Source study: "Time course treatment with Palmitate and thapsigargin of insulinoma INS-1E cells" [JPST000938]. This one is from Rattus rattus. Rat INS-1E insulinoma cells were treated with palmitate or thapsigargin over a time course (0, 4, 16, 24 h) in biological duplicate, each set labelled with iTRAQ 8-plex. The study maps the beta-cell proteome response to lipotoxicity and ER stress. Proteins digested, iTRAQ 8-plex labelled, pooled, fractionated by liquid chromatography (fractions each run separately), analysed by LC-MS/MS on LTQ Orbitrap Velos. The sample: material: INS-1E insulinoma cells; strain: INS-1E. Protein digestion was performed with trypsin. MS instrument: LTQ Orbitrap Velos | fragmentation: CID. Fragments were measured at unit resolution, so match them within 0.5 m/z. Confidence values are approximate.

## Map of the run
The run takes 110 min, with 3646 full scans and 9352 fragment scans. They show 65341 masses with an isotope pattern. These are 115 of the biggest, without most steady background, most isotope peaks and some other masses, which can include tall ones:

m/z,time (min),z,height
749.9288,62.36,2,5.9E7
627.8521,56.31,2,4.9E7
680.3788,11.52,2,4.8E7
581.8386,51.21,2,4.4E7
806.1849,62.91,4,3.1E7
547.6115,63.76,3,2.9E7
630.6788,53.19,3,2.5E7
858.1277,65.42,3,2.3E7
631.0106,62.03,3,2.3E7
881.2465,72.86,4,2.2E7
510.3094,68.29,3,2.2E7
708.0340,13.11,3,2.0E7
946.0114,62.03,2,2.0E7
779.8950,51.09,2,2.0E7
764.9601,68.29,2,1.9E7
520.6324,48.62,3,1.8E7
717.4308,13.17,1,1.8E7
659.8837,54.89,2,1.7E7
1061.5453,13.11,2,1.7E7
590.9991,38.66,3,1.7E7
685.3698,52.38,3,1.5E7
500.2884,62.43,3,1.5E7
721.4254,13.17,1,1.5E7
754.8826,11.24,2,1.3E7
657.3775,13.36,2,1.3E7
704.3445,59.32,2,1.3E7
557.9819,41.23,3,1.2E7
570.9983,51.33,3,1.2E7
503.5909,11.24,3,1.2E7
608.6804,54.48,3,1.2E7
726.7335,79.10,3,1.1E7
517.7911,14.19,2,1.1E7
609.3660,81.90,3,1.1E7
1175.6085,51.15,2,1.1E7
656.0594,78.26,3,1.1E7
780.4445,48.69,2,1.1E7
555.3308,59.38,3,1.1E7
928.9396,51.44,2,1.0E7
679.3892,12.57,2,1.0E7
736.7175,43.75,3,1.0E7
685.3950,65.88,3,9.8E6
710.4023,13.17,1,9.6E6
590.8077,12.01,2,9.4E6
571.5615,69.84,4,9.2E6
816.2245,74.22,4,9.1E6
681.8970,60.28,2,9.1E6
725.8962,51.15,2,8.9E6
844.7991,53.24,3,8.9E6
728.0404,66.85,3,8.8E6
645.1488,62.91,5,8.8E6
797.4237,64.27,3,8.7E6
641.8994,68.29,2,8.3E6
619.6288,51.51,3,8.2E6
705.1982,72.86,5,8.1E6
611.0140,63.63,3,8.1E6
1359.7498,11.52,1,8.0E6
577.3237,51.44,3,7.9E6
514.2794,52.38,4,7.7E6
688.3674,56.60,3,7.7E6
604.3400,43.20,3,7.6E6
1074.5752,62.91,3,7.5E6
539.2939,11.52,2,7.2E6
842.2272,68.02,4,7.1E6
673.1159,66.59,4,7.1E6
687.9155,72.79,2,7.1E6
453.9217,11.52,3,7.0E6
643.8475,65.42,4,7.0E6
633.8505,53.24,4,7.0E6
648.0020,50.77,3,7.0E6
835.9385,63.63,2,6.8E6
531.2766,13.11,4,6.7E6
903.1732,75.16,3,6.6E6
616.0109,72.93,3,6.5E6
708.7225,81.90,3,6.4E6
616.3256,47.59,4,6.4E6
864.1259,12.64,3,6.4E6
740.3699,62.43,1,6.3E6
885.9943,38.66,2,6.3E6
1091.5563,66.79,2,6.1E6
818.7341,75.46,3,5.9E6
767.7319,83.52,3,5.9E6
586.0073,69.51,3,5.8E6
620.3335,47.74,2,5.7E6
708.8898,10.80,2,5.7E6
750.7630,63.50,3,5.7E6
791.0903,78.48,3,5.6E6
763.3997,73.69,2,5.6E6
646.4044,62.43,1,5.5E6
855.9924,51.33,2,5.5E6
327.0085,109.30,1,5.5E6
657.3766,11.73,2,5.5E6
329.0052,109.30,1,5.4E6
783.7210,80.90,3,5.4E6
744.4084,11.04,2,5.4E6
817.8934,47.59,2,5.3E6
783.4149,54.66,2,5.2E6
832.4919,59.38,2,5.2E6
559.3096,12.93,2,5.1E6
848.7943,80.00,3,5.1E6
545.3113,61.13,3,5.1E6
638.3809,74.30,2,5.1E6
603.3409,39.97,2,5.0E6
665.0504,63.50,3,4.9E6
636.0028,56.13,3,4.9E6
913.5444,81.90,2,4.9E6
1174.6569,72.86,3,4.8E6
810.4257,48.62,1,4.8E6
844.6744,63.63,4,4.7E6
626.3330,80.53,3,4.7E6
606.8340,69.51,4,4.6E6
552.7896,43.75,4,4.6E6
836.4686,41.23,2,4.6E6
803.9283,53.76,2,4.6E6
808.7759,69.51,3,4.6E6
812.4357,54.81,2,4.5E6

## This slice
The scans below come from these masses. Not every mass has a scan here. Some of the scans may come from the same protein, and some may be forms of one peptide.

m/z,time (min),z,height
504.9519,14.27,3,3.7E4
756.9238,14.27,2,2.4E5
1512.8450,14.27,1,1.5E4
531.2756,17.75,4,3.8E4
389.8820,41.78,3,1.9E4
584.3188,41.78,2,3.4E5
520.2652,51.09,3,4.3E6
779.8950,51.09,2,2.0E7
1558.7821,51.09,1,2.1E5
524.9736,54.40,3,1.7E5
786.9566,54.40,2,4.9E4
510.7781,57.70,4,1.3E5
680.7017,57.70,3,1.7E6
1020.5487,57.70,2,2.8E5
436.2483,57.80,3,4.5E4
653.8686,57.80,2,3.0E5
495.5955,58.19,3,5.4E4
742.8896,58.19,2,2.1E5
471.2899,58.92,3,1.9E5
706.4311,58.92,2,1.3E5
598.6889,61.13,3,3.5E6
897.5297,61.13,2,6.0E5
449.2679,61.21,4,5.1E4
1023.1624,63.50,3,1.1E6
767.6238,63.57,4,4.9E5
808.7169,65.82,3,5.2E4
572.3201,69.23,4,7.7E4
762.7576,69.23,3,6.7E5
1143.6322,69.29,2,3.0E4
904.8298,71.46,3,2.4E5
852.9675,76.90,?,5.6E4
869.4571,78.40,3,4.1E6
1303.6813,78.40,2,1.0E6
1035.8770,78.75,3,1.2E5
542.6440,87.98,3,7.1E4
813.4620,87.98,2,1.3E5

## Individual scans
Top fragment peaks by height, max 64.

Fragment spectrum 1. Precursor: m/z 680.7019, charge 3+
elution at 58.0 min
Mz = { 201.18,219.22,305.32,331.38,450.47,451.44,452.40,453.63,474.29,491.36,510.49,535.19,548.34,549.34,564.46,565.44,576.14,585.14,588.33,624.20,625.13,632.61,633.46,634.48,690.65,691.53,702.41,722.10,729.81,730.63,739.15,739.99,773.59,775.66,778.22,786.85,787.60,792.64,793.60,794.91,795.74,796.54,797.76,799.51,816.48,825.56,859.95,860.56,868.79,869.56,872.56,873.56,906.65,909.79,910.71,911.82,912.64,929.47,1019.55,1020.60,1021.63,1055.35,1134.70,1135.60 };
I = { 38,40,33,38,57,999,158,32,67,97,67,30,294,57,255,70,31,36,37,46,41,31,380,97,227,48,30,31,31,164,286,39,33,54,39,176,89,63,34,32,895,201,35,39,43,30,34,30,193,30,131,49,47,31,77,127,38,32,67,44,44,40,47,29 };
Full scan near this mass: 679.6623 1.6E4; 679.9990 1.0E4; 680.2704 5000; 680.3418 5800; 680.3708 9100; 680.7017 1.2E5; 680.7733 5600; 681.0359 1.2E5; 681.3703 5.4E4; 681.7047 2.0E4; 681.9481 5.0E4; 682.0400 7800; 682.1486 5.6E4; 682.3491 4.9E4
Match: [iTRAQ8plex]-GEGLPNFDNNNIK[iTRAQ8plex]
Certainty: 99%
Source protein: DnaJ homolog subfamily B member 11 (Dnajb11, Q6TUG0, Rattus norvegicus)
Interpreted peaks:
y1: 451.44
b12^2+: 795.74
a4 or y8-NH3^2+: 633.46
b3: 548.34
b11^2+: 739.15
y2: 564.46
y9^2+: 690.65
y1 13C: 452.40
b6: 872.56
b2: 491.36
y2 13C: 565.44
b7^2+: 510.49
b7: 1019.55
y4: 792.64
b3 13C: 549.34
b6 13C: 873.56
b8: 1134.70
y5: 906.65
y6: 1021.63
b7 13C: 1020.60
y4 13C: 793.60
b8 13C: 1135.60

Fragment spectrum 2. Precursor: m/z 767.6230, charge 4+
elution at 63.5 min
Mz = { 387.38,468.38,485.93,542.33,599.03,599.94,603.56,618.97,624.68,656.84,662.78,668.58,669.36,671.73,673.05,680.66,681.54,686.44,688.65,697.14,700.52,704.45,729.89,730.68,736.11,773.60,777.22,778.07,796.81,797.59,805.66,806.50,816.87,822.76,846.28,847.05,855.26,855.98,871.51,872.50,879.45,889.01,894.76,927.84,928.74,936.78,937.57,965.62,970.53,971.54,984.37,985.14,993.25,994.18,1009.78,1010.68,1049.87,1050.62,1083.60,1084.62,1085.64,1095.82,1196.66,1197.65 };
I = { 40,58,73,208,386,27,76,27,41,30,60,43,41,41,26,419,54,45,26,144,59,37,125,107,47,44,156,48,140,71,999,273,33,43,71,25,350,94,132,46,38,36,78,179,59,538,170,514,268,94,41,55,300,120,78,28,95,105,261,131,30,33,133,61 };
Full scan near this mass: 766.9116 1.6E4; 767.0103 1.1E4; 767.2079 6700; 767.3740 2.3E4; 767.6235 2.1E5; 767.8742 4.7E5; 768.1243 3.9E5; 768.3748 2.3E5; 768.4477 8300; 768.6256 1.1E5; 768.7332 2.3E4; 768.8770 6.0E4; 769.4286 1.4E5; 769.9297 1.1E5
Match: [iTRAQ8plex]-YSNSDVIIYVGC[Carbamidomethyl]GERGNEM[Oxidation]SEVLR
Certainty: 99%
Source protein: V-type proton ATPase catalytic subunit A (Atp6v1a, A0A1W2Q641, Rattus norvegicus)
Interpreted peaks:
y14^2+: 805.66
y16^2+: 936.78
b9^2+: 680.66
b8^2+: 599.03
y15^2+: 855.26
y17^2+: 993.25
b6: 970.53
b7: 1083.60
b7^2+: 542.33
y13^2+: 777.22
y12^2+: 697.14
b8: 1196.66
b5: 871.51
b7 13C: 1084.62
b10^2+: 729.89
y9: 1050.62
y18^2+: 1049.87
b6 13C: 971.54
b15^2+: 1009.78
b8 13C: 1197.65
b1: 468.38
b5 13C: 872.50
y3: 387.38
y7: 879.45

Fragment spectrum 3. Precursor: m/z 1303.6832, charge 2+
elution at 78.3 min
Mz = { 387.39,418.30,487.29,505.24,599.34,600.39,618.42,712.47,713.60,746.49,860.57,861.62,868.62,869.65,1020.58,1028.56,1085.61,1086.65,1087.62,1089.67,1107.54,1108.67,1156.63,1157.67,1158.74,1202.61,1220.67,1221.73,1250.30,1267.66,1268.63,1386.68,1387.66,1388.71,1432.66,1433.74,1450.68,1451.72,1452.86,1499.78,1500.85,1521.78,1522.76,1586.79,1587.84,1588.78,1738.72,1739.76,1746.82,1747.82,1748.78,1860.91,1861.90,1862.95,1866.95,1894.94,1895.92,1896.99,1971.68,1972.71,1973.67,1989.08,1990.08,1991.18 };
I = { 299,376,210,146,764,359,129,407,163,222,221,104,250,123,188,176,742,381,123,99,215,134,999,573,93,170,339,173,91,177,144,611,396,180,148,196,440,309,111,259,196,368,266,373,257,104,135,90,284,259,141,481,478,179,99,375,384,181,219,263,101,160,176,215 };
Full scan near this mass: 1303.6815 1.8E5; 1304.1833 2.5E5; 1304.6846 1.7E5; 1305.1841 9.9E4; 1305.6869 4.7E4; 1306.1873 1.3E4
Match: [iTRAQ8plex]-LSLQNC[Carbamidomethyl]SLTEAGC[Carbamidomethyl]GVLPDVLR
Certainty: 99%
Source protein: Ribonuclease inhibitor (Rnh1, P29315, Rattus norvegicus)
Interpreted peaks:
y11: 1156.63
y5: 599.34
y10: 1085.61
y13: 1386.68
y11 13C: 1157.67
y17: 1860.91
y17 13C: 1861.90
b10: 1450.68
y6: 712.47
y13 13C: 1387.66
b15 13C: 1895.92
y10 13C: 1086.65
b1: 418.30
b15: 1894.94
y15: 1586.79
b11: 1521.78
y5 13C: 600.39
b8: 1220.67
b10 13C: 1451.72
y3: 387.39
y16: 1746.82
b11 13C: 1522.76
y14: 1499.78
y16 13C: 1747.82
y15 13C: 1587.84
y8: 868.62
b4: 746.49
b5: 860.57
b7: 1107.54
b2-H2O: 487.29
y14 13C: 1500.85
b10-NH3: 1433.74
b6: 1020.58
y12-H2O: 1267.66
y9: 1028.56
y18 13C: 1990.08
b8 13C: 1221.73
b8-H2O: 1202.61
y6 13C: 713.60
y18: 1989.08
b10-H2O: 1432.66
b2: 505.24
b13: 1738.72
b7 13C: 1108.67
b3: 618.42
y8 13C: 869.65
b5 13C: 861.62
b7-H2O: 1089.67
a15: 1866.95
b13 13C: 1739.76

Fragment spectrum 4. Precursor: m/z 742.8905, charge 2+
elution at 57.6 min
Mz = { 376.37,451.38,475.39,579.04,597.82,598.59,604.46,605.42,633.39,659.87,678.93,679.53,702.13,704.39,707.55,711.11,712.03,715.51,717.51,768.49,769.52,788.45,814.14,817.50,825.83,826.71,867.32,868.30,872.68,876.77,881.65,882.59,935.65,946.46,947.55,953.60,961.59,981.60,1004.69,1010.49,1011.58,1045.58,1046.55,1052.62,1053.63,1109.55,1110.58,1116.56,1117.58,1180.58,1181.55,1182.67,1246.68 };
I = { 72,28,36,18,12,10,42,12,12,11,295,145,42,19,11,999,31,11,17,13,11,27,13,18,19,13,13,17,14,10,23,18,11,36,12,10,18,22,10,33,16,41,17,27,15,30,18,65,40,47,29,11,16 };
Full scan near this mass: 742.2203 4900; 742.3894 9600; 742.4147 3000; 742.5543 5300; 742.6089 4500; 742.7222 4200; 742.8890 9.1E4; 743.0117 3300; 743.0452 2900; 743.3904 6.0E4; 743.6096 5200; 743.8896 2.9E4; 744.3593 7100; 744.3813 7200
Match: [iTRAQ8plex]-AVELAM[Oxidation]IM[Oxidation]DR
Certainty: 90%
Source protein: Cytoplasmic polyadenylation element binding protein 2 (Cpeb2, A0ABK0LST5, Rattus norvegicus)
Interpreted peaks:
y5-H2O: 679.53
b1: 376.37
b3: 604.46
b2: 475.39
y8: 1010.49
y9: 1109.55
b5: 788.45
y9 13C: 1110.58
y8 13C: 1011.58
b3 13C: 605.42

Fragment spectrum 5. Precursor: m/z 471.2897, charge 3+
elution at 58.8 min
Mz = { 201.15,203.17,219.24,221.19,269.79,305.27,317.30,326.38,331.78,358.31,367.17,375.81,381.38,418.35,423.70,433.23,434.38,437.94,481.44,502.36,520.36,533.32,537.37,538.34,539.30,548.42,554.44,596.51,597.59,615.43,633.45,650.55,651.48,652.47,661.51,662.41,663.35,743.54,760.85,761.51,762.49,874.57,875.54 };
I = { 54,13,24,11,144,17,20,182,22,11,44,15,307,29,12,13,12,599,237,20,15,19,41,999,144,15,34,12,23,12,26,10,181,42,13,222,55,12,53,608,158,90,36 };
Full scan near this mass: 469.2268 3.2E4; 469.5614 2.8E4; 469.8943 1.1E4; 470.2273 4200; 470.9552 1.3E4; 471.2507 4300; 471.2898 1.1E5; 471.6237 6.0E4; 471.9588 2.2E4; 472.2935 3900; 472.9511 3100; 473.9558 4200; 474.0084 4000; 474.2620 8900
Match: [iTRAQ8plex]-LDEVISK[iTRAQ8plex]
Certainty: 99%
Source protein: Death domain-associated protein 6 (Daxx, Q8VIB2, Rattus norvegicus)
Interpreted peaks:
y2: 538.34
b4: 761.51
b5^2+: 437.94
b4^2+: 381.38
b6^2+: 481.44
b3: 662.41
y3^2+: 326.38
y3: 651.48
b4 13C: 762.49
y2 13C: 539.30
y2^2+: 269.79
b5: 874.57
b3 13C: 663.35
y3 13C: 652.47
b5 13C: 875.54
b1: 418.35
y3-H2O: 633.45

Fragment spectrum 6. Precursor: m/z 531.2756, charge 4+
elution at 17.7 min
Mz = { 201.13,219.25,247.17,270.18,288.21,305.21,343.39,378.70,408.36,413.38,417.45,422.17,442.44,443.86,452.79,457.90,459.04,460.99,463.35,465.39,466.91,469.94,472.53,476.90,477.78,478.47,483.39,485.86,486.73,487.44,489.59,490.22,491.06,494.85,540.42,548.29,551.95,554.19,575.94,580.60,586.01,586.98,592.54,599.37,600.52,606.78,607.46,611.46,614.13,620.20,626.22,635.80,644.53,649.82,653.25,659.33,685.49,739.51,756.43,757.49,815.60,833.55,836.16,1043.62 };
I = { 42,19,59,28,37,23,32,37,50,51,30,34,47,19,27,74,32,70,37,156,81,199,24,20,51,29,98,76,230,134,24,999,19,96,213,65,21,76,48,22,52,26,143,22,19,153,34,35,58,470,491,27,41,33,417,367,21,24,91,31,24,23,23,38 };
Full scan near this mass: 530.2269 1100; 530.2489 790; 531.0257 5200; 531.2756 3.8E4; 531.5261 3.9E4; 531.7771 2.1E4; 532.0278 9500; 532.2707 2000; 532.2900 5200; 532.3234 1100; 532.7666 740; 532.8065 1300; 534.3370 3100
Match: [iTRAQ8plex]-HGDAASEAPSK[iTRAQ8plex]DTVE
Certainty: 99%
Source protein: Chromogranin-A (Chga, P10354, Rattus norvegicus)
Interpreted peaks:
b13^3+: 626.22
b14^3+: 659.33
b7^2+: 486.73
y7^2+: 540.42
b12^3+: 592.54
b5: 756.43
y2: 247.17
y8^2+: 575.94
b1: 442.44
b8: 1043.62
y4: 463.35
b5 13C: 757.49
b4: 685.49

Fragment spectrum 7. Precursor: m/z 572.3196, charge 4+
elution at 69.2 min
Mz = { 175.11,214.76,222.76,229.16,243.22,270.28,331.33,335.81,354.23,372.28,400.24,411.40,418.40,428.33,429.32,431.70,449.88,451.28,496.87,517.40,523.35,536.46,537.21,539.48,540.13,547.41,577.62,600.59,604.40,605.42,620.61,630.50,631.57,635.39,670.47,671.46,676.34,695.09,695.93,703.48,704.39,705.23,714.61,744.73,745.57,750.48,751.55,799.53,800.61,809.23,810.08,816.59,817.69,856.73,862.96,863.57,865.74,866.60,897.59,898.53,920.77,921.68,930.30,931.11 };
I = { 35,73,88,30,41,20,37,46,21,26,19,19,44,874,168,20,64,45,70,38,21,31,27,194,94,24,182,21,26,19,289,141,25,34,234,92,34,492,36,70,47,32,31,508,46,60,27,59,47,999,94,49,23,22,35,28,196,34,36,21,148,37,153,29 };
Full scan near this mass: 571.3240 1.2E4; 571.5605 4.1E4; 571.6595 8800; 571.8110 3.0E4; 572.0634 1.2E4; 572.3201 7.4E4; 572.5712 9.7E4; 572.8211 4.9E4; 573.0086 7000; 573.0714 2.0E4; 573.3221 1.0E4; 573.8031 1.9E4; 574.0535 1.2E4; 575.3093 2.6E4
Match: [iTRAQ8plex]-LVNEERTLEVEIEPGVR
Certainty: 99%
Source protein: DnaJ homolog subfamily B member 11 (Dnajb11, Q6TUG0, Rattus norvegicus)
Interpreted peaks:
b11^2+: 809.23
y4: 428.33
b10^2+: 744.73
b9^2+: 695.09
y6: 670.47
b12^2+: 865.74
y5-H2O: 539.48
y4 13C: 429.32
b13^2+: 930.30
b8^2+: 630.50
y6 13C: 671.46
y8^2+: 449.88
y7: 799.53
b1: 418.40
b2: 517.40
y3: 331.33
y1: 175.11

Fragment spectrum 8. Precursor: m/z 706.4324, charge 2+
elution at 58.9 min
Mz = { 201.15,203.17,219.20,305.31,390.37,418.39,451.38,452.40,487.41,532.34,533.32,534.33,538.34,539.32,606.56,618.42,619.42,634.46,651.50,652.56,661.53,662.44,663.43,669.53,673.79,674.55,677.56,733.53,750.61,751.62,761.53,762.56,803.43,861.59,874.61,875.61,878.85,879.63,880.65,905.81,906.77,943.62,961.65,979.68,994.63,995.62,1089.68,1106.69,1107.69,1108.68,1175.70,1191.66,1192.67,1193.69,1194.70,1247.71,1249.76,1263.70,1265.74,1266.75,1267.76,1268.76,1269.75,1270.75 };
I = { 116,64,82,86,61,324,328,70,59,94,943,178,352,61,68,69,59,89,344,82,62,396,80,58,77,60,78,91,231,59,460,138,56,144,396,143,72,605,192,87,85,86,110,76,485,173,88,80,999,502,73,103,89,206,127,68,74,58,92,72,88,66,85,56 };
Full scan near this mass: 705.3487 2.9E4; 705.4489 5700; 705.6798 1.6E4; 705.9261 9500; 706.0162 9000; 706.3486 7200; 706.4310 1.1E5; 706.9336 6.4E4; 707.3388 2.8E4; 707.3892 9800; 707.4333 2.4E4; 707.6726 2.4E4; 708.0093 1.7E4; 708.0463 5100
Same neutral mass as scan 5, in a different charge state and at about the same time. Shared peaks include that scan's b1, b3, b4, b5, y2 and y3.
Match: [iTRAQ8plex]-LDEVISK[iTRAQ8plex]
Certainty: 99%
Source protein: Death domain-associated protein 6 (Daxx, Q8VIB2, Rattus norvegicus)
Interpreted peaks:
b2: 533.32
y5: 879.63
y6: 994.63
b4: 761.53
b3: 662.44
b5: 874.61
y2: 538.34
y3: 651.50
y1: 451.38
b1: 418.39
y4: 750.61
y5 13C: 880.65
b2 13C: 534.33
y6 13C: 995.62
y5-H2O: 861.59
b5 13C: 875.61
b4 13C: 762.56
b6: 961.65
y4-NH3 or a4: 733.53
a3 or y3-NH3: 634.46
b6-H2O: 943.62
y3 13C: 652.56
b3 13C: 663.43
y1 13C: 452.40
y2 13C: 539.32
a1: 390.37
y4 13C: 751.62

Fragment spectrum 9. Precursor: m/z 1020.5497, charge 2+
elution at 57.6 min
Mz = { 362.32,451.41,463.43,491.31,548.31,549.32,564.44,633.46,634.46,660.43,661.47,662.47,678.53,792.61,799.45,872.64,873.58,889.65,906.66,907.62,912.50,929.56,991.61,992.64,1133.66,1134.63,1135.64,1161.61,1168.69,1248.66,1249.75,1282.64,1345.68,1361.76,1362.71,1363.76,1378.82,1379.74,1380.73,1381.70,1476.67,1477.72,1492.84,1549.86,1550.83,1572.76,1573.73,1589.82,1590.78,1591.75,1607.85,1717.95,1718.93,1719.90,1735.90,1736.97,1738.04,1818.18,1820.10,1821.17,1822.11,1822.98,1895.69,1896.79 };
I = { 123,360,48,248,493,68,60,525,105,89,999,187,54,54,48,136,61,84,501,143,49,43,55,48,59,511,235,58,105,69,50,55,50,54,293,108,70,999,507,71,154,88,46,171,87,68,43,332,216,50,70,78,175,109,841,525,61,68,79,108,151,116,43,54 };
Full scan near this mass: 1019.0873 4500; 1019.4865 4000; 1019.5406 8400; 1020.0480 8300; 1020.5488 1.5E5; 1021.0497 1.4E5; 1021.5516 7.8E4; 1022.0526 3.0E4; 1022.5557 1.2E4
Same neutral mass as scan 1, at another charge and at about the same time. Shared peaks include scan 1's b2, b3, b6, b8, y1, y2, y4 and y5.
Match: [iTRAQ8plex]-GEGLPNFDNNNIK[iTRAQ8plex]
Certainty: 99%
Source protein: DnaJ homolog subfamily B member 11 (Dnajb11, Q6TUG0, Rattus norvegicus)
Interpreted peaks:
y9: 1379.74
b4: 661.47
a4: 633.46
b8: 1134.63
y9 13C: 1380.73
y5: 906.66
b3: 548.31
y1: 451.41
b12: 1589.82
b10: 1362.71
b2: 491.31
b8 13C: 1135.64
b12 13C: 1590.78
b4 13C: 662.47
y11: 1549.86
b11: 1476.67
y5 13C: 907.62
b6: 872.64
b1: 362.32
b10 13C: 1363.76
y7: 1168.69
y3-H2O: 660.43
b11 13C: 1477.72
y11 13C: 1550.83
y5-NH3: 889.65
b9: 1248.66
b3 13C: 549.32
b12-NH3: 1572.76
b6 13C: 873.58
y2: 564.44
y8: 1282.64
a7: 991.61
y4: 792.61
y3: 678.53
y9-H2O: 1361.76
b9 13C: 1249.75
b10-NH3: 1345.68
a2: 463.43
y10: 1492.84
b12-NH3 13C: 1573.73

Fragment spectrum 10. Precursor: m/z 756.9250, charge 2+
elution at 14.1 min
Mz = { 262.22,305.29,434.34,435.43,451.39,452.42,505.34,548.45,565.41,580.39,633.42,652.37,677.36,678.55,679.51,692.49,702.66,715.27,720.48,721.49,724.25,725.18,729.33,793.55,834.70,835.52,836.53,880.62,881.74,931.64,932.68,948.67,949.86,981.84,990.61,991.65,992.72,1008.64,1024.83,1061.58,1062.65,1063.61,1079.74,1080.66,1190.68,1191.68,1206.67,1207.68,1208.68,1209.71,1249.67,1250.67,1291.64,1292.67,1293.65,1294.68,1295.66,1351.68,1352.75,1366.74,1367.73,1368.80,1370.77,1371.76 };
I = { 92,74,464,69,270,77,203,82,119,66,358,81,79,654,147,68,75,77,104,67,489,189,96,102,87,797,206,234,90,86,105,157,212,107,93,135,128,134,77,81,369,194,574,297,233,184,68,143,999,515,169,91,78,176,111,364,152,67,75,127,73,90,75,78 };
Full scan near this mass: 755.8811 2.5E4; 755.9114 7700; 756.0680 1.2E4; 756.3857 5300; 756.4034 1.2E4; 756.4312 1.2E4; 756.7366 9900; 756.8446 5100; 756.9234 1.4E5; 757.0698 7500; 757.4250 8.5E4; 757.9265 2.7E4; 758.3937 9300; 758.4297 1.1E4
Match: [iTRAQ8plex]-EAQSDLNK[iTRAQ8plex]
Certainty: 99%
Source protein: E3 ubiquitin protein ligase (Rnf20, D3ZYQ9, Rattus norvegicus)
Interpreted peaks:
b5: 835.52
y3: 678.55
y7: 1079.74
b1: 434.34
b7: 1062.65
b3: 633.42
y7 13C: 1080.66
y1: 451.39
y5: 880.62
b5 13C: 836.53
b2: 505.34
b7 13C: 1063.61
b6: 948.67
y3 13C: 679.51
y6-NH3: 991.65
y6: 1008.64
y2: 565.41
b4: 720.48
y4: 793.55
y6-H2O: 990.61
y5 13C: 881.74
b6-NH3: 931.64
y2-NH3: 548.45
y1 13C: 452.42
b1 13C: 435.43
a4: 692.49

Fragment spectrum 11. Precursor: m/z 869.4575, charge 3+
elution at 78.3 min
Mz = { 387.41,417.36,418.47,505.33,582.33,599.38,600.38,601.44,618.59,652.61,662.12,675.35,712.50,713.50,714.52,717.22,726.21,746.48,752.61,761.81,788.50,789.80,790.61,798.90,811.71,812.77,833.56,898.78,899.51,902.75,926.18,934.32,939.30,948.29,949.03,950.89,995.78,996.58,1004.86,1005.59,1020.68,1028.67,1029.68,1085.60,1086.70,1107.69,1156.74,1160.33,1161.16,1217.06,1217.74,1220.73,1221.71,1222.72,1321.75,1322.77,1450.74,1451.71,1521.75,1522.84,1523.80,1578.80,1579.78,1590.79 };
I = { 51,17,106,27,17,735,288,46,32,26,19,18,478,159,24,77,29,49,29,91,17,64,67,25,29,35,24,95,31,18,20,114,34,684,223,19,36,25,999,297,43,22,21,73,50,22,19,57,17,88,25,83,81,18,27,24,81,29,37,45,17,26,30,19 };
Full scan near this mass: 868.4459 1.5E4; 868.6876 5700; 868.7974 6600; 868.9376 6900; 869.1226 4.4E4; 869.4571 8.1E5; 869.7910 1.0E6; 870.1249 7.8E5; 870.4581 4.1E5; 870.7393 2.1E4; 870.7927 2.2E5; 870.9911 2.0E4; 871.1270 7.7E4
Same neutral mass as scan 3, in a different charge state and at about the same time. The peaks in common include that scan's b10, b11, y3, y5, y6, y9, y10 and y11.
Match: [iTRAQ8plex]-LSLQNC[Carbamidomethyl]SLTEAGC[Carbamidomethyl]GVLPDVLR
Certainty: 99%
Source protein: Ribonuclease inhibitor (Rnh1, P29315, Rattus norvegicus)
Interpreted peaks:
b16^2+: 1004.86
y5: 599.38
b15^2+: 948.29
y6: 712.50
y5 13C: 600.38
y6 13C: 713.50
b1: 418.47
b14^2+: 898.78
b11^2+: 761.81
b20^2+: 1217.06
b8: 1220.73
b10: 1450.74
y10: 1085.60
b19^2+: 1160.33
y3: 387.41
y10 13C: 1086.70
b4: 746.48
b6: 1020.68
b11: 1521.75
b3: 618.59
b12 13C: 1579.78
b10 13C: 1451.71
b11-H2O^2+: 752.61
b2: 505.33
b9: 1321.75
b12: 1578.80
b9 13C: 1322.77
y9: 1028.67
b7: 1107.69
y11: 1156.74

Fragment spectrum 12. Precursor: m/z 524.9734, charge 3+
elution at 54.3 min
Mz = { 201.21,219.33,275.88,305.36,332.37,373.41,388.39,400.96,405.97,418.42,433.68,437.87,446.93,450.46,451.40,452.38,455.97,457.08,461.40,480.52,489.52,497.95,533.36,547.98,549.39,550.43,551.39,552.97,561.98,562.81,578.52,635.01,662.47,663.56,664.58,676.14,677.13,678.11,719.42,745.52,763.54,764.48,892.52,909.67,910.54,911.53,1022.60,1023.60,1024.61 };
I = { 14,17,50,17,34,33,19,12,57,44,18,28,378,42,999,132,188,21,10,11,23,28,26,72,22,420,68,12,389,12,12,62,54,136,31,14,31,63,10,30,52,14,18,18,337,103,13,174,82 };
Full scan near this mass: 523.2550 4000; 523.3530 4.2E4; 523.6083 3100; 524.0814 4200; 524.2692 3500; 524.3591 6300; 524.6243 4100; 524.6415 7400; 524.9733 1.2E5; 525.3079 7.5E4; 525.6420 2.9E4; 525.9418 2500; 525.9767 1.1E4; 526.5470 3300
Match: [iTRAQ8plex]-LDETM[Oxidation]LVK[iTRAQ8plex]
Certainty: 99%
Source protein: Neurofibromin (Nf1, P97526, Rattus norvegicus)
Interpreted peaks:
y1: 451.40
y2: 550.43
b7^2+: 561.98
b5-H2O^2+: 446.93
b5: 910.54
b5^2+: 455.97
b6: 1023.60
y3: 663.56
y1 13C: 452.38
b5 13C: 911.53
b6 13C: 1024.61
y2 13C: 551.39
y4^2+: 405.97
b3: 662.47
b4: 763.54
y2^2+: 275.88
b1: 418.42
y3^2+: 332.37
b4-H2O^2+: 373.41
y3 13C: 664.58
b4-H2O: 745.52
b2: 533.36
b4 13C: 764.48

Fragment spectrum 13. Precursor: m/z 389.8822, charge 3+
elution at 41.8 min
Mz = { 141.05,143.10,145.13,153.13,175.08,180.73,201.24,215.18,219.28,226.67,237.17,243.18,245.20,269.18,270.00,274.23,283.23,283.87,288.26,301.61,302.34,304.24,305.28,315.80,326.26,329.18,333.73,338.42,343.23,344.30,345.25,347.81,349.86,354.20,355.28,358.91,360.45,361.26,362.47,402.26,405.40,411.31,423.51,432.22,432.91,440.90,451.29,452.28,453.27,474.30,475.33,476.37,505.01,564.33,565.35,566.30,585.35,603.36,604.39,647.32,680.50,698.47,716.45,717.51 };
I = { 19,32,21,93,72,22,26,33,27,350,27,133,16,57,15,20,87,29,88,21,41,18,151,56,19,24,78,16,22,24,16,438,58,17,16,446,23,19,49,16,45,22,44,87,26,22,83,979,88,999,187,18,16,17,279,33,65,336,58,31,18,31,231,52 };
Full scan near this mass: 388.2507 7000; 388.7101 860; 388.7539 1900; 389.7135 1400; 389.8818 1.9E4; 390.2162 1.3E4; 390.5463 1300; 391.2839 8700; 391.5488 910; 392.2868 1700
Match: [iTRAQ8plex]-M[Oxidation]IEDAIR
Certainty: 99%
Source protein: RAF proto-oncogene serine/threonine-protein kinase (Raf1, P11345, Rattus norvegicus)
Interpreted peaks:
y4: 474.30
b1: 452.28
y6^2+: 358.91
b3^2+: 347.81
b1^2+: 226.67
y5: 603.36
b2: 565.35
y6: 716.45
y4 13C: 475.33
b1 13C: 453.27
y2: 288.26
b2^2+: 283.23
y1: 175.08
y5-H2O: 585.35
y5 13C: 604.39
y6 13C: 717.51
y5^2+: 302.34
b2 13C: 566.30

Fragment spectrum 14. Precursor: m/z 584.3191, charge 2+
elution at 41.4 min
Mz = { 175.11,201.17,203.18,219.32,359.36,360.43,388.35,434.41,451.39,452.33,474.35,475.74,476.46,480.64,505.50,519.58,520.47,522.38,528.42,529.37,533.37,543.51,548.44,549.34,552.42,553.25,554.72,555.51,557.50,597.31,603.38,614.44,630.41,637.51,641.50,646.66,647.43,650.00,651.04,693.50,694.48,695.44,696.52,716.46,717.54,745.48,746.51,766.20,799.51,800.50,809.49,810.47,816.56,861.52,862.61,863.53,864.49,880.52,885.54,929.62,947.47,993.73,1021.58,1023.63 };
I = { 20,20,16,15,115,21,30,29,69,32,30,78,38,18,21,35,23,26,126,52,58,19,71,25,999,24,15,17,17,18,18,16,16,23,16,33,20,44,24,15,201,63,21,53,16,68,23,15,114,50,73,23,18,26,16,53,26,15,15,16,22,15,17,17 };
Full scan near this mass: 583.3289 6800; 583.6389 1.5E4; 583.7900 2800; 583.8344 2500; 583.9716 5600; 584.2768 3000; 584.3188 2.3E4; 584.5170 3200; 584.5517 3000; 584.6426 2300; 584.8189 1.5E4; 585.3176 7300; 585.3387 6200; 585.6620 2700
Same neutral mass as scan 13, at another charge and at about the same time. Shared peaks include that scan's b1, y1, y4 and y6.
Match: [iTRAQ8plex]-M[Oxidation]IEDAIR
Certainty: 85%
Source protein: RAF proto-oncogene serine/threonine-protein kinase (Raf1, P11345, Rattus norvegicus)
Interpreted peaks:
b3: 694.48
y3: 359.36
b4: 809.49
b3 13C: 695.44
y6: 716.46
b1: 452.33
y4: 474.35
b4 13C: 810.47
y3 13C: 360.43
y1: 175.11
y6 13C: 717.54
b5: 880.52

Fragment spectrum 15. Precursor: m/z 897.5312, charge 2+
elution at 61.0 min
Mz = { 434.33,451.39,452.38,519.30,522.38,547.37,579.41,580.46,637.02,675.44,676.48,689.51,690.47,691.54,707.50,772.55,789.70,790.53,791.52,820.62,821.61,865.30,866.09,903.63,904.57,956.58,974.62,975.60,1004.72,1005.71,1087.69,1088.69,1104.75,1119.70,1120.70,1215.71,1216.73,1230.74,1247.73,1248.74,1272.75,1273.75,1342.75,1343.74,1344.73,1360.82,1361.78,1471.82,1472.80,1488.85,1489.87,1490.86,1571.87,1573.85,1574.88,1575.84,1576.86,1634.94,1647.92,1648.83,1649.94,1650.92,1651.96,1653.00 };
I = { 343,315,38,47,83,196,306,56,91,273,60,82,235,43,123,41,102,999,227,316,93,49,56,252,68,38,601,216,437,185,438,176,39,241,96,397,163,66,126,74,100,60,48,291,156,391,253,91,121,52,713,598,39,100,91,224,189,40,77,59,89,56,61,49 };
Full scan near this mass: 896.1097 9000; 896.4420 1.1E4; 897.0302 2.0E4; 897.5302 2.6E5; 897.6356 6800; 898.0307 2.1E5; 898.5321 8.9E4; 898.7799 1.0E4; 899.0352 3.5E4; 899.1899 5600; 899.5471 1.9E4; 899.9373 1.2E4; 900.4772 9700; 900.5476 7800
Match: [iTRAQ8plex]-ELQDLALQGAK[iTRAQ8plex]
Certainty: 99%
Source protein: Chromogranin-A (Chga, P10354, Rattus norvegicus)
Interpreted peaks:
b4: 790.53
b6: 974.62
b7: 1087.69
y7: 1004.72
b8: 1215.71
y10: 1360.82
b1: 434.33
y5: 820.62
y1: 451.39
y3: 579.41
b10: 1343.74
b3: 675.44
y10 13C: 1361.78
b5: 903.63
y8: 1119.70
y4-NH3: 690.47
b4 13C: 791.52
b6 13C: 975.60
b2: 547.37
y7 13C: 1005.71
b7 13C: 1088.69
b8 13C: 1216.73
b10 13C: 1344.73
y9: 1247.73
y4: 707.50
b9: 1272.75
y8 13C: 1120.70
y5 13C: 821.61
y2: 522.38
y4-H2O: 689.51
y9 13C: 1248.74
b5 13C: 904.57
y9-NH3: 1230.74
b3 13C: 676.48
b9 13C: 1273.75
y3 13C: 580.46
y10-H2O: 1342.75
a2: 519.30
y4-NH3 13C: 691.54
b4-H2O: 772.55
b6-H2O: 956.58
y1 13C: 452.38

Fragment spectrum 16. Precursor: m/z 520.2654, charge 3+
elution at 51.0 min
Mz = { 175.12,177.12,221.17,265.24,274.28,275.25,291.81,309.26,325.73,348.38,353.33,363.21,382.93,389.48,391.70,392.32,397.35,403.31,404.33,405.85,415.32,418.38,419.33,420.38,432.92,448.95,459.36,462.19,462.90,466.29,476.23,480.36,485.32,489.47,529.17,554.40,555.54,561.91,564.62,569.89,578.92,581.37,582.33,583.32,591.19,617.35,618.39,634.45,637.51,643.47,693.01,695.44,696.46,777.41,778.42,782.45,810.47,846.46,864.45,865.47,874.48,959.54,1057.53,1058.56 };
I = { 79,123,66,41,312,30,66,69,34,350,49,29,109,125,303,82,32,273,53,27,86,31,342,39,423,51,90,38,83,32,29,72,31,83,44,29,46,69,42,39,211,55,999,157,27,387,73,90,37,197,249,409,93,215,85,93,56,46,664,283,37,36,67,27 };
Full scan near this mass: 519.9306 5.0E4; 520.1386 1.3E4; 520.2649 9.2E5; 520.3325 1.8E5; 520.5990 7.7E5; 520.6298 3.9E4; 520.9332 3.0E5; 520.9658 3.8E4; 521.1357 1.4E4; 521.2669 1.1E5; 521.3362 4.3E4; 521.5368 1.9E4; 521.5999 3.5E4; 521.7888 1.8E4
Match: [iTRAQ8plex]-NYLSC[Carbamidomethyl]DVEVR
Certainty: 99%
Source protein: Glycerol-3-phosphate dehydrogenase, mitochondrial (Gpd2, P35571, Rattus norvegicus)
Interpreted peaks:
b2: 582.33
y7: 864.45
y7^2+: 432.92
b3: 695.44
y5: 617.35
b3^2+: 348.38
b1: 419.33
y2: 274.28
y7 13C: 865.47
y3: 403.31
b9^2+: 693.01
y6: 777.41
b7^2+: 578.92
b8^2+: 643.47
b2 13C: 583.32
y6^2+: 389.48
b4: 782.45
b3 13C: 696.46
b8-H2O^2+: 634.45
y6 13C: 778.42
b5-H2O^2+: 462.90
y8^2+: 489.47
y1: 175.12
y5 13C: 618.39
y5^2+: 309.26
b6: 1057.53
y3 13C: 404.33
y7-H2O: 846.46
b7-H2O^2+: 569.89
b1 13C: 420.38
y8-H2O: 959.54
y4-NH3: 485.32
a2: 554.40
b6 13C: 1058.56

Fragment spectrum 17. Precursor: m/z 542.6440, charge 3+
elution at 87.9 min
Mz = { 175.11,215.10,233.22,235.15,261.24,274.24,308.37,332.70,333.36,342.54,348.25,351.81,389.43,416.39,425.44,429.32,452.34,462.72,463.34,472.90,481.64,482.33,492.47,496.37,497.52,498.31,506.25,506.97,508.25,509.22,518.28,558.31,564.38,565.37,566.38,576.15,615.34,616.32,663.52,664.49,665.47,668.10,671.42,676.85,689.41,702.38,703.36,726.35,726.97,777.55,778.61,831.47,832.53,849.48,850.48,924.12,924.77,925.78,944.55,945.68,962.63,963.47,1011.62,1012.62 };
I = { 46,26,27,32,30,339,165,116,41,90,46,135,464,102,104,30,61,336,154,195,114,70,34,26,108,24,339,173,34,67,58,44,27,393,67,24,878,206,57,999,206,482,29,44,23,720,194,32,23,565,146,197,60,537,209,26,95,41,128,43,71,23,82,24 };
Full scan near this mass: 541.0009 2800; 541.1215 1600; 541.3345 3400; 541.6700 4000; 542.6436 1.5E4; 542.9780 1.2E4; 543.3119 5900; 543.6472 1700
Match: [iTRAQ8plex]-FLVLFSPEDVR
Certainty: 99%
Source protein: Poly [ADP-ribose] polymerase (Parp14, F1LZ05, Rattus norvegicus)
Interpreted peaks:
b3: 664.49
y5: 615.34
y6: 702.38
b4: 777.55
y7: 849.48
b9-H2O^2+: 668.10
y3 or b4^2+: 389.43
b2: 565.37
y2: 274.24
b6^2+: 506.25
b5^2+: 462.72
y7 13C: 850.48
y5 13C: 616.32
b3 13C: 665.47
y7-H2O: 831.47
y8-H2O^2+: 472.90
y6 13C: 703.36
y5^2+: 308.37
b4 13C: 778.61
y6^2+: 351.81
y8-H2O: 944.55
y8^2+: 481.64
b6-H2O^2+: 497.52
y7^2+: 425.44
y7-H2O^2+: 416.39
b5: 924.77
b6: 1011.62
y8: 962.63
b2 13C: 566.38
b1: 452.34
y7-H2O 13C: 832.53
y4: 518.28
y1: 175.11
y8-H2O 13C: 945.68
b5 13C: 925.78
b6 13C: 1012.62
y8 13C: 963.47

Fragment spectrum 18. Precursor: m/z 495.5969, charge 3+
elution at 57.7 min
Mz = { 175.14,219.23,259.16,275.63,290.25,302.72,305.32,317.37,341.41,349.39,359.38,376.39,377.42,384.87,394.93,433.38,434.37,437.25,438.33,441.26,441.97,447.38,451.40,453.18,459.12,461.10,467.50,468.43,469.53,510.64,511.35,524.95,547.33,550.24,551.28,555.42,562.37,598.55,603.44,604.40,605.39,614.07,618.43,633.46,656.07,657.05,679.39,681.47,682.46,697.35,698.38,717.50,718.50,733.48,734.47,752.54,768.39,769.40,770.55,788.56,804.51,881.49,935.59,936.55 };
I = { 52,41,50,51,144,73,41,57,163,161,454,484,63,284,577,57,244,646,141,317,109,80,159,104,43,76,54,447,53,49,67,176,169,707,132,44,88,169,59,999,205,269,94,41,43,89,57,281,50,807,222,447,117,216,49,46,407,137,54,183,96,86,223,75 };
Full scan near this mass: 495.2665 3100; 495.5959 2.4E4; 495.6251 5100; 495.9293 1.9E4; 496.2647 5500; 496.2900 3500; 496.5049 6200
The same neutral mass as scan 4, in a different charge state and at about the same time. Recurring here: scan 4's b1, b3 and b5.
Match: [iTRAQ8plex]-AVELAM[Oxidation]IM[Oxidation]DR
Certainty: 99%
Source protein: Cytoplasmic polyadenylation element binding protein 2 (Cpeb2, A0ABK0LST5, Rattus norvegicus)
Interpreted peaks:
b3: 604.40
y5: 697.35
y4: 550.24
y3: 437.25
b5^2+: 394.93
b1: 376.39
b4^2+: 359.38
b4: 717.50
b6^2+: 468.43
y6: 768.39
y7^2+: 441.26
y6^2+: 384.87
b6: 935.59
y5 13C: 698.38
b3 13C: 605.39
b5: 788.56
b7^2+: 524.95
b8^2+: 598.55
y5^2+: 349.39
y2: 290.25
y3 13C: 438.33
y6 13C: 769.40
y4 13C: 551.28
b4 13C: 718.50
y7: 881.49
a2: 447.38
b6 13C: 936.55
b1 13C: 377.42
y5-H2O: 679.39
y1: 175.14
y9^2+: 555.42
b9^2+: 656.07
y3^2+: 219.23

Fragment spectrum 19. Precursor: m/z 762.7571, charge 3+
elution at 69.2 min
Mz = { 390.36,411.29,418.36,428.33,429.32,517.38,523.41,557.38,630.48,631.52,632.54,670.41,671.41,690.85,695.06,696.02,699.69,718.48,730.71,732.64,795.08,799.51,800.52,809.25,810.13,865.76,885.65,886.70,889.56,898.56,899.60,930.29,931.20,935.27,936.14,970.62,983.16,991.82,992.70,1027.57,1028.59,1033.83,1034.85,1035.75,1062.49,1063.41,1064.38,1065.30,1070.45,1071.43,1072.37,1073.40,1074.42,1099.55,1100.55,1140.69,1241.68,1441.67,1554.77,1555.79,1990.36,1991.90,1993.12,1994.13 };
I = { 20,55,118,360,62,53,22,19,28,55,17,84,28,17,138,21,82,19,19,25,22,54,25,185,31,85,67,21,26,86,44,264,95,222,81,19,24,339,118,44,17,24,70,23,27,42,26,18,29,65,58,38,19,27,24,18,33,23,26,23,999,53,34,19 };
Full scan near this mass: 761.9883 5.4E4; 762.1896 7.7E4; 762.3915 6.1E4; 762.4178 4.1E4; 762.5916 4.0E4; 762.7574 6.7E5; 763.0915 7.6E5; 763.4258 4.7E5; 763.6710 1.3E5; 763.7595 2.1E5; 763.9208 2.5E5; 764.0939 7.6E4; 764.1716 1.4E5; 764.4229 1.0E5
The same neutral mass as scan 7, in a different charge state and at about the same time. Recurring here: scan 7's b8^2+, b9^2+, b11^2+, b12^2+, b13^2+, y4, y6 and y7.
Match: [iTRAQ8plex]-LVNEERTLEVEIEPGVR
Certainty: 99%
Source protein: DnaJ homolog subfamily B member 11 (Dnajb11, Q6TUG0, Rattus norvegicus)
Interpreted peaks:
y4: 428.33
b13^2+: 930.29
y16^2+: 935.27
b11^2+: 809.25
b9^2+: 695.06
b1: 418.36
y8: 898.56
b12^2+: 865.76
y6: 670.41
y12^2+: 699.69
y15^2+: 885.65
y4 13C: 429.32
b3: 631.52
y4-NH3: 411.29
y7: 799.51
b2: 517.38
y8 13C: 899.60
y9: 1027.57
b8^2+: 630.48
y6 13C: 671.41
b5: 889.56
y7 13C: 800.52
b6^2+: 523.41
a1: 390.36
y5: 557.38
y10: 1140.69
b3 13C: 632.54

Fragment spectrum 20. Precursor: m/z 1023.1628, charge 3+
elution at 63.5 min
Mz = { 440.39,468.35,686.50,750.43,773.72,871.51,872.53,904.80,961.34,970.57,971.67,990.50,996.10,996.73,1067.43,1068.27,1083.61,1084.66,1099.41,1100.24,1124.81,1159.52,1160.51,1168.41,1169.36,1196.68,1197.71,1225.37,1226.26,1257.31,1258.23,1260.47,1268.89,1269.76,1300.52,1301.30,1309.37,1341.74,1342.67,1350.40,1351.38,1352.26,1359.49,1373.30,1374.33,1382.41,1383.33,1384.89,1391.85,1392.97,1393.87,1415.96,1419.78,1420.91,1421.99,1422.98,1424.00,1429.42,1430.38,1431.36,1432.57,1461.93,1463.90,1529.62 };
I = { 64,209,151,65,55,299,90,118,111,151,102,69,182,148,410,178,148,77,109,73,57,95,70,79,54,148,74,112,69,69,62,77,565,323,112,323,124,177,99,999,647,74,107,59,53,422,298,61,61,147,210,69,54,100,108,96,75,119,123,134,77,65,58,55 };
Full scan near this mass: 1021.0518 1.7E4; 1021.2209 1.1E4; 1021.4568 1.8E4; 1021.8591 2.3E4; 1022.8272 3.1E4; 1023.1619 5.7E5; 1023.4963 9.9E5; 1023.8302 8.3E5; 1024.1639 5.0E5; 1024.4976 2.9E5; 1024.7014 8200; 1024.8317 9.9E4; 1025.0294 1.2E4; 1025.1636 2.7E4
Same neutral mass as scan 2, at another charge and at about the same time. Shared peaks include that scan's b1, b5, b6, b7 and b8.
Match: [iTRAQ8plex]-YSNSDVIIYVGC[Carbamidomethyl]GERGNEM[Oxidation]SEVLR
Certainty: 90%
Source protein: V-type proton ATPase catalytic subunit A (Atp6v1a, A0A1W2Q641, Rattus norvegicus)
Interpreted peaks:
b5: 871.51
b1: 468.35
b6: 970.57
b7: 1083.61
b8: 1196.68
y23^2+: 1300.52
y19^2+: 1099.41
b6 13C: 971.67
b18^2+: 1159.52
b5 13C: 872.53
b7 13C: 1084.66
b8 13C: 1197.71
y22^2+: 1257.31
y6: 750.43

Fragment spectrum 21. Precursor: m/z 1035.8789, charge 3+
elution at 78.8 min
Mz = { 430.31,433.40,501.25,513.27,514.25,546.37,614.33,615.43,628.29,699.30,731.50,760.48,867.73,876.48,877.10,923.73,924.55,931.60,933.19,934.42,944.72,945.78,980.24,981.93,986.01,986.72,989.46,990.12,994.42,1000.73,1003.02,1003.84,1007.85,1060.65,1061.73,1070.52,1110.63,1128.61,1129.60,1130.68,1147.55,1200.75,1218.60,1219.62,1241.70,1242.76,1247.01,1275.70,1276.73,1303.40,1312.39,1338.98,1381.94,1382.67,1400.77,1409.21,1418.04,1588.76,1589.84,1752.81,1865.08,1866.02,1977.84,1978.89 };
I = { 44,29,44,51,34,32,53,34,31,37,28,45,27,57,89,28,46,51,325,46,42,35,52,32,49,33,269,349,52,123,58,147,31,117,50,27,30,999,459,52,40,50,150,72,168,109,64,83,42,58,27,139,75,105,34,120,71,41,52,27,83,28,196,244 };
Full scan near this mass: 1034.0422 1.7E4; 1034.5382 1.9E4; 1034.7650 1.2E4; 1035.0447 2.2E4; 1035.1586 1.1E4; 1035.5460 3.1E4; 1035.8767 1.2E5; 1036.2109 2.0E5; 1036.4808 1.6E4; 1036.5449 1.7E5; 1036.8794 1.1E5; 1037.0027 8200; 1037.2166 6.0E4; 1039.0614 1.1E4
Match: [iTRAQ8plex]-QLANSLESAGPTDYLLPSC[Carbamidomethyl]GIIASAPR
Certainty: 99%
Source protein: Inositol polyphosphate-5-phosphatase F (Inpp5f, A0A8I5ZLP4, Rattus norvegicus)
Interpreted peaks:
y11: 1128.61
y11 13C: 1129.60
b15^2+: 933.19
b16^2+: 989.46
y12: 1241.70
b9: 1218.60
b23^2+: 1338.98
b25-H2O^2+ or b25-NH3^2+: 1409.21
b7: 1060.65
y12 13C: 1242.76
b24^2+: 1382.67
b10: 1275.70
b15: 1865.08
b9 13C: 1219.62
b22^2+: 1303.40
b14^2+: 876.48
y6: 614.33
y19^2+: 980.24
b6: 931.60
b7 13C: 1061.73
b9-H2O: 1200.75
y5: 501.25
y4: 430.31
b10 13C: 1276.73
b13: 1588.76
b8: 1147.55
b2: 546.37
y11-H2O: 1110.63
b1: 433.40
b15 13C: 1866.02
b4: 731.50

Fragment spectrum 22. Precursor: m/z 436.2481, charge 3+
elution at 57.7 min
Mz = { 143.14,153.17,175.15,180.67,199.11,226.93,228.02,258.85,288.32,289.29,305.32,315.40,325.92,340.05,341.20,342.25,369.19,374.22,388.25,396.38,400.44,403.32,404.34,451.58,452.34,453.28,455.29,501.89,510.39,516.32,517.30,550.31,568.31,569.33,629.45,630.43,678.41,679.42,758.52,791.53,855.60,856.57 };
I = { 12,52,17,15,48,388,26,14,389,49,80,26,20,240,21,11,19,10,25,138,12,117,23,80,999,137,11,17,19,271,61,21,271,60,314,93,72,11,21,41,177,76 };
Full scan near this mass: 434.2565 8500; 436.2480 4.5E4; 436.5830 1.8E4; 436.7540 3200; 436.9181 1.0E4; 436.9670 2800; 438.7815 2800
Match: [iTRAQ8plex]-M[Oxidation]PELIDIR
Certainty: 99%
Source protein: Long-chain-fatty-acid--CoA ligase 1 (Acsl1, P18163, Rattus norvegicus)
Interpreted peaks:
b1: 452.34
y2: 288.32
b1^2+: 226.93
y5: 629.45
y4: 516.32
b3^2+: 340.05
y7: 855.60
b4^2+: 396.38
b1 13C: 453.28
y3: 403.32
y5 13C: 630.43
y7 13C: 856.57
b3: 678.41
y4 13C: 517.30
b4: 791.53
y5^2+: 315.40
y3 13C: 404.34
y6: 758.52
y1: 175.15
b3 13C: 679.42

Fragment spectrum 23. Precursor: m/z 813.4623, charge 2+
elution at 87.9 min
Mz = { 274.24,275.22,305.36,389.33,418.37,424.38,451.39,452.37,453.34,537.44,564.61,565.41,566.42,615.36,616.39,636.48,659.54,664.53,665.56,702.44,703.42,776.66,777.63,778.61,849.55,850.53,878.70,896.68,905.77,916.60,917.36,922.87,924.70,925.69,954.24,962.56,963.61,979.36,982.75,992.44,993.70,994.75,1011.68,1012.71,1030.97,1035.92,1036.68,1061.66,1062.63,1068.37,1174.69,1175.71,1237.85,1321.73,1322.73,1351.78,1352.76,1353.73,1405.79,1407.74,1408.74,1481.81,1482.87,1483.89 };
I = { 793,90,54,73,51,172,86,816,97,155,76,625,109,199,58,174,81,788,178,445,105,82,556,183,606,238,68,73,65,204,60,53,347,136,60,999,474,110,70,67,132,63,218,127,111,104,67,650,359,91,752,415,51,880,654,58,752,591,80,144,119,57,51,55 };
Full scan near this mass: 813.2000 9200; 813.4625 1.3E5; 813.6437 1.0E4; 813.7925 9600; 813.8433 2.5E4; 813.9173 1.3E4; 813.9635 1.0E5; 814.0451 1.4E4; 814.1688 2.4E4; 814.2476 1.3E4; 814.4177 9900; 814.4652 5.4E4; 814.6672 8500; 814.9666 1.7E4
Same neutral mass as scan 17, at another charge and at about the same time. The peaks in common include scan 17's b4, b5, b6, y2, y5, y6, y7 and y8.
Match: [iTRAQ8plex]-FLVLFSPEDVR
Certainty: 99%
Source protein: Poly [ADP-ribose] polymerase (Parp14, F1LZ05, Rattus norvegicus)
Interpreted peaks:
y8: 962.56
b1: 452.37
y2: 274.24
b3: 664.53
y10: 1174.69
b9: 1352.76
y9: 1061.66
b2: 565.41
y7: 849.55
b9 13C: 1353.73
b4: 777.63
y8 13C: 963.61
y6: 702.44
y10 13C: 1175.71
y9 13C: 1062.63
b5: 924.70
y7 13C: 850.53
b6: 1011.68
y5: 615.36
b4 13C: 778.61
b3 13C: 665.56
a3: 636.48
a1: 424.38
a2: 537.44
b5 13C: 925.69
b6-H2O: 993.70
b6 13C: 1012.71
b2 13C: 566.42
y6 13C: 703.42
b1 13C: 453.34
a5: 896.68
y3: 389.33
b6-H2O 13C: 994.75
y5 13C: 616.39
b8: 1237.85

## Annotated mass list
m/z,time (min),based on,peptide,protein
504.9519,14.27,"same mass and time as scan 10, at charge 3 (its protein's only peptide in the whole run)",[iTRAQ8plex]-EAQSDLNK[iTRAQ8plex],Rnf20 (rests on one peptide)
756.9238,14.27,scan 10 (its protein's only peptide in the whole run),[iTRAQ8plex]-EAQSDLNK[iTRAQ8plex],Rnf20 (rests on one peptide)
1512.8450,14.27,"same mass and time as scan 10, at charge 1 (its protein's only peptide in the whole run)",[iTRAQ8plex]-EAQSDLNK[iTRAQ8plex],Rnf20 (rests on one peptide)
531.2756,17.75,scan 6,[iTRAQ8plex]-HGDAASEAPSK[iTRAQ8plex]DTVE,Chga
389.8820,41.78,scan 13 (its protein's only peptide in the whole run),[iTRAQ8plex]-M[Oxidation]IEDAIR,Raf1 (rests on one peptide)
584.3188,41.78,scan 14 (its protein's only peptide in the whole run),[iTRAQ8plex]-M[Oxidation]IEDAIR,Raf1 (rests on one peptide)
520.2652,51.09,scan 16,[iTRAQ8plex]-NYLSC[Carbamidomethyl]DVEVR,Gpd2
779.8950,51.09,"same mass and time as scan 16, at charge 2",[iTRAQ8plex]-NYLSC[Carbamidomethyl]DVEVR,Gpd2
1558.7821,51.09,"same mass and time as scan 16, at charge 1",[iTRAQ8plex]-NYLSC[Carbamidomethyl]DVEVR,Gpd2
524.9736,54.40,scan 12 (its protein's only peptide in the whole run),[iTRAQ8plex]-LDETM[Oxidation]LVK[iTRAQ8plex],Nf1 (rests on one peptide)
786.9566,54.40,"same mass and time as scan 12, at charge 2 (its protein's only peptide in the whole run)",[iTRAQ8plex]-LDETM[Oxidation]LVK[iTRAQ8plex],Nf1 (rests on one peptide)
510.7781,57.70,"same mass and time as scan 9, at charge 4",[iTRAQ8plex]-GEGLPNFDNNNIK[iTRAQ8plex],Dnajb11
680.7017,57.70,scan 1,[iTRAQ8plex]-GEGLPNFDNNNIK[iTRAQ8plex],Dnajb11
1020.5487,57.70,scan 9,[iTRAQ8plex]-GEGLPNFDNNNIK[iTRAQ8plex],Dnajb11
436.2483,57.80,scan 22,[iTRAQ8plex]-M[Oxidation]PELIDIR,Acsl1
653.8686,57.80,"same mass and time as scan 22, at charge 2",[iTRAQ8plex]-M[Oxidation]PELIDIR,Acsl1
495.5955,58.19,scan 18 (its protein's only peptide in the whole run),[iTRAQ8plex]-AVELAM[Oxidation]IM[Oxidation]DR,Cpeb2 (rests on one peptide)
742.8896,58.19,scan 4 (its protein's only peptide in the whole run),[iTRAQ8plex]-AVELAM[Oxidation]IM[Oxidation]DR,Cpeb2 (rests on one peptide)
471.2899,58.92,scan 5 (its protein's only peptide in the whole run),[iTRAQ8plex]-LDEVISK[iTRAQ8plex],Daxx (rests on one peptide)
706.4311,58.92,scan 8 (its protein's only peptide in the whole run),[iTRAQ8plex]-LDEVISK[iTRAQ8plex],Daxx (rests on one peptide)
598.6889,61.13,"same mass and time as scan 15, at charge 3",[iTRAQ8plex]-ELQDLALQGAK[iTRAQ8plex],Chga
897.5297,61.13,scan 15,[iTRAQ8plex]-ELQDLALQGAK[iTRAQ8plex],Chga
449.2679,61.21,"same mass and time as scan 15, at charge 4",[iTRAQ8plex]-ELQDLALQGAK[iTRAQ8plex],Chga
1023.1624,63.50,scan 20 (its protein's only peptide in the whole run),[iTRAQ8plex]-YSNSDVIIYVGC[Carbamidomethyl]GERGNEM[Oxidation]SEVLR,Atp6v1a (rests on one peptide)
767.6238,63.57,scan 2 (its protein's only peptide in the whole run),[iTRAQ8plex]-YSNSDVIIYVGC[Carbamidomethyl]GERGNEM[Oxidation]SEVLR,Atp6v1a (rests on one peptide)
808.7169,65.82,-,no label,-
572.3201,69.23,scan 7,[iTRAQ8plex]-LVNEERTLEVEIEPGVR,Dnajb11
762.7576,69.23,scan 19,[iTRAQ8plex]-LVNEERTLEVEIEPGVR,Dnajb11
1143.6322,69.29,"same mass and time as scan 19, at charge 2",[iTRAQ8plex]-LVNEERTLEVEIEPGVR,Dnajb11
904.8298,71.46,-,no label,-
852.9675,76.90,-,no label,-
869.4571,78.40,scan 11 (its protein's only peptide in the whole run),[iTRAQ8plex]-LSLQNC[Carbamidomethyl]SLTEAGC[Carbamidomethyl]GVLPDVLR,Rnh1 (rests on one peptide)
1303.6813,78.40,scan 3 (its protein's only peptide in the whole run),[iTRAQ8plex]-LSLQNC[Carbamidomethyl]SLTEAGC[Carbamidomethyl]GVLPDVLR,Rnh1 (rests on one peptide)
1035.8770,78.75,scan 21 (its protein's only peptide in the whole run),[iTRAQ8plex]-QLANSLESAGPTDYLLPSC[Carbamidomethyl]GIIASAPR,Inpp5f (rests on one peptide)
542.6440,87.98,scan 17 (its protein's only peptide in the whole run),[iTRAQ8plex]-FLVLFSPEDVR,Parp14 (rests on one peptide)
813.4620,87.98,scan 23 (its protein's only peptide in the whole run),[iTRAQ8plex]-FLVLFSPEDVR,Parp14 (rests on one peptide)

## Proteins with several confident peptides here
- Scans 1, 7, 9 and 19: 2 peptides of DnaJ homolog subfamily B member 11 (Dnajb11, Q6TUG0, Rattus norvegicus). These scans cover residues 201-217 and 303-315 of its 358 residues.
- Scans 6 and 15: 2 peptides of Chromogranin-A (Chga, P10354, Rattus norvegicus). These scans cover residues 78-88 and 132-146 of its 466 residues.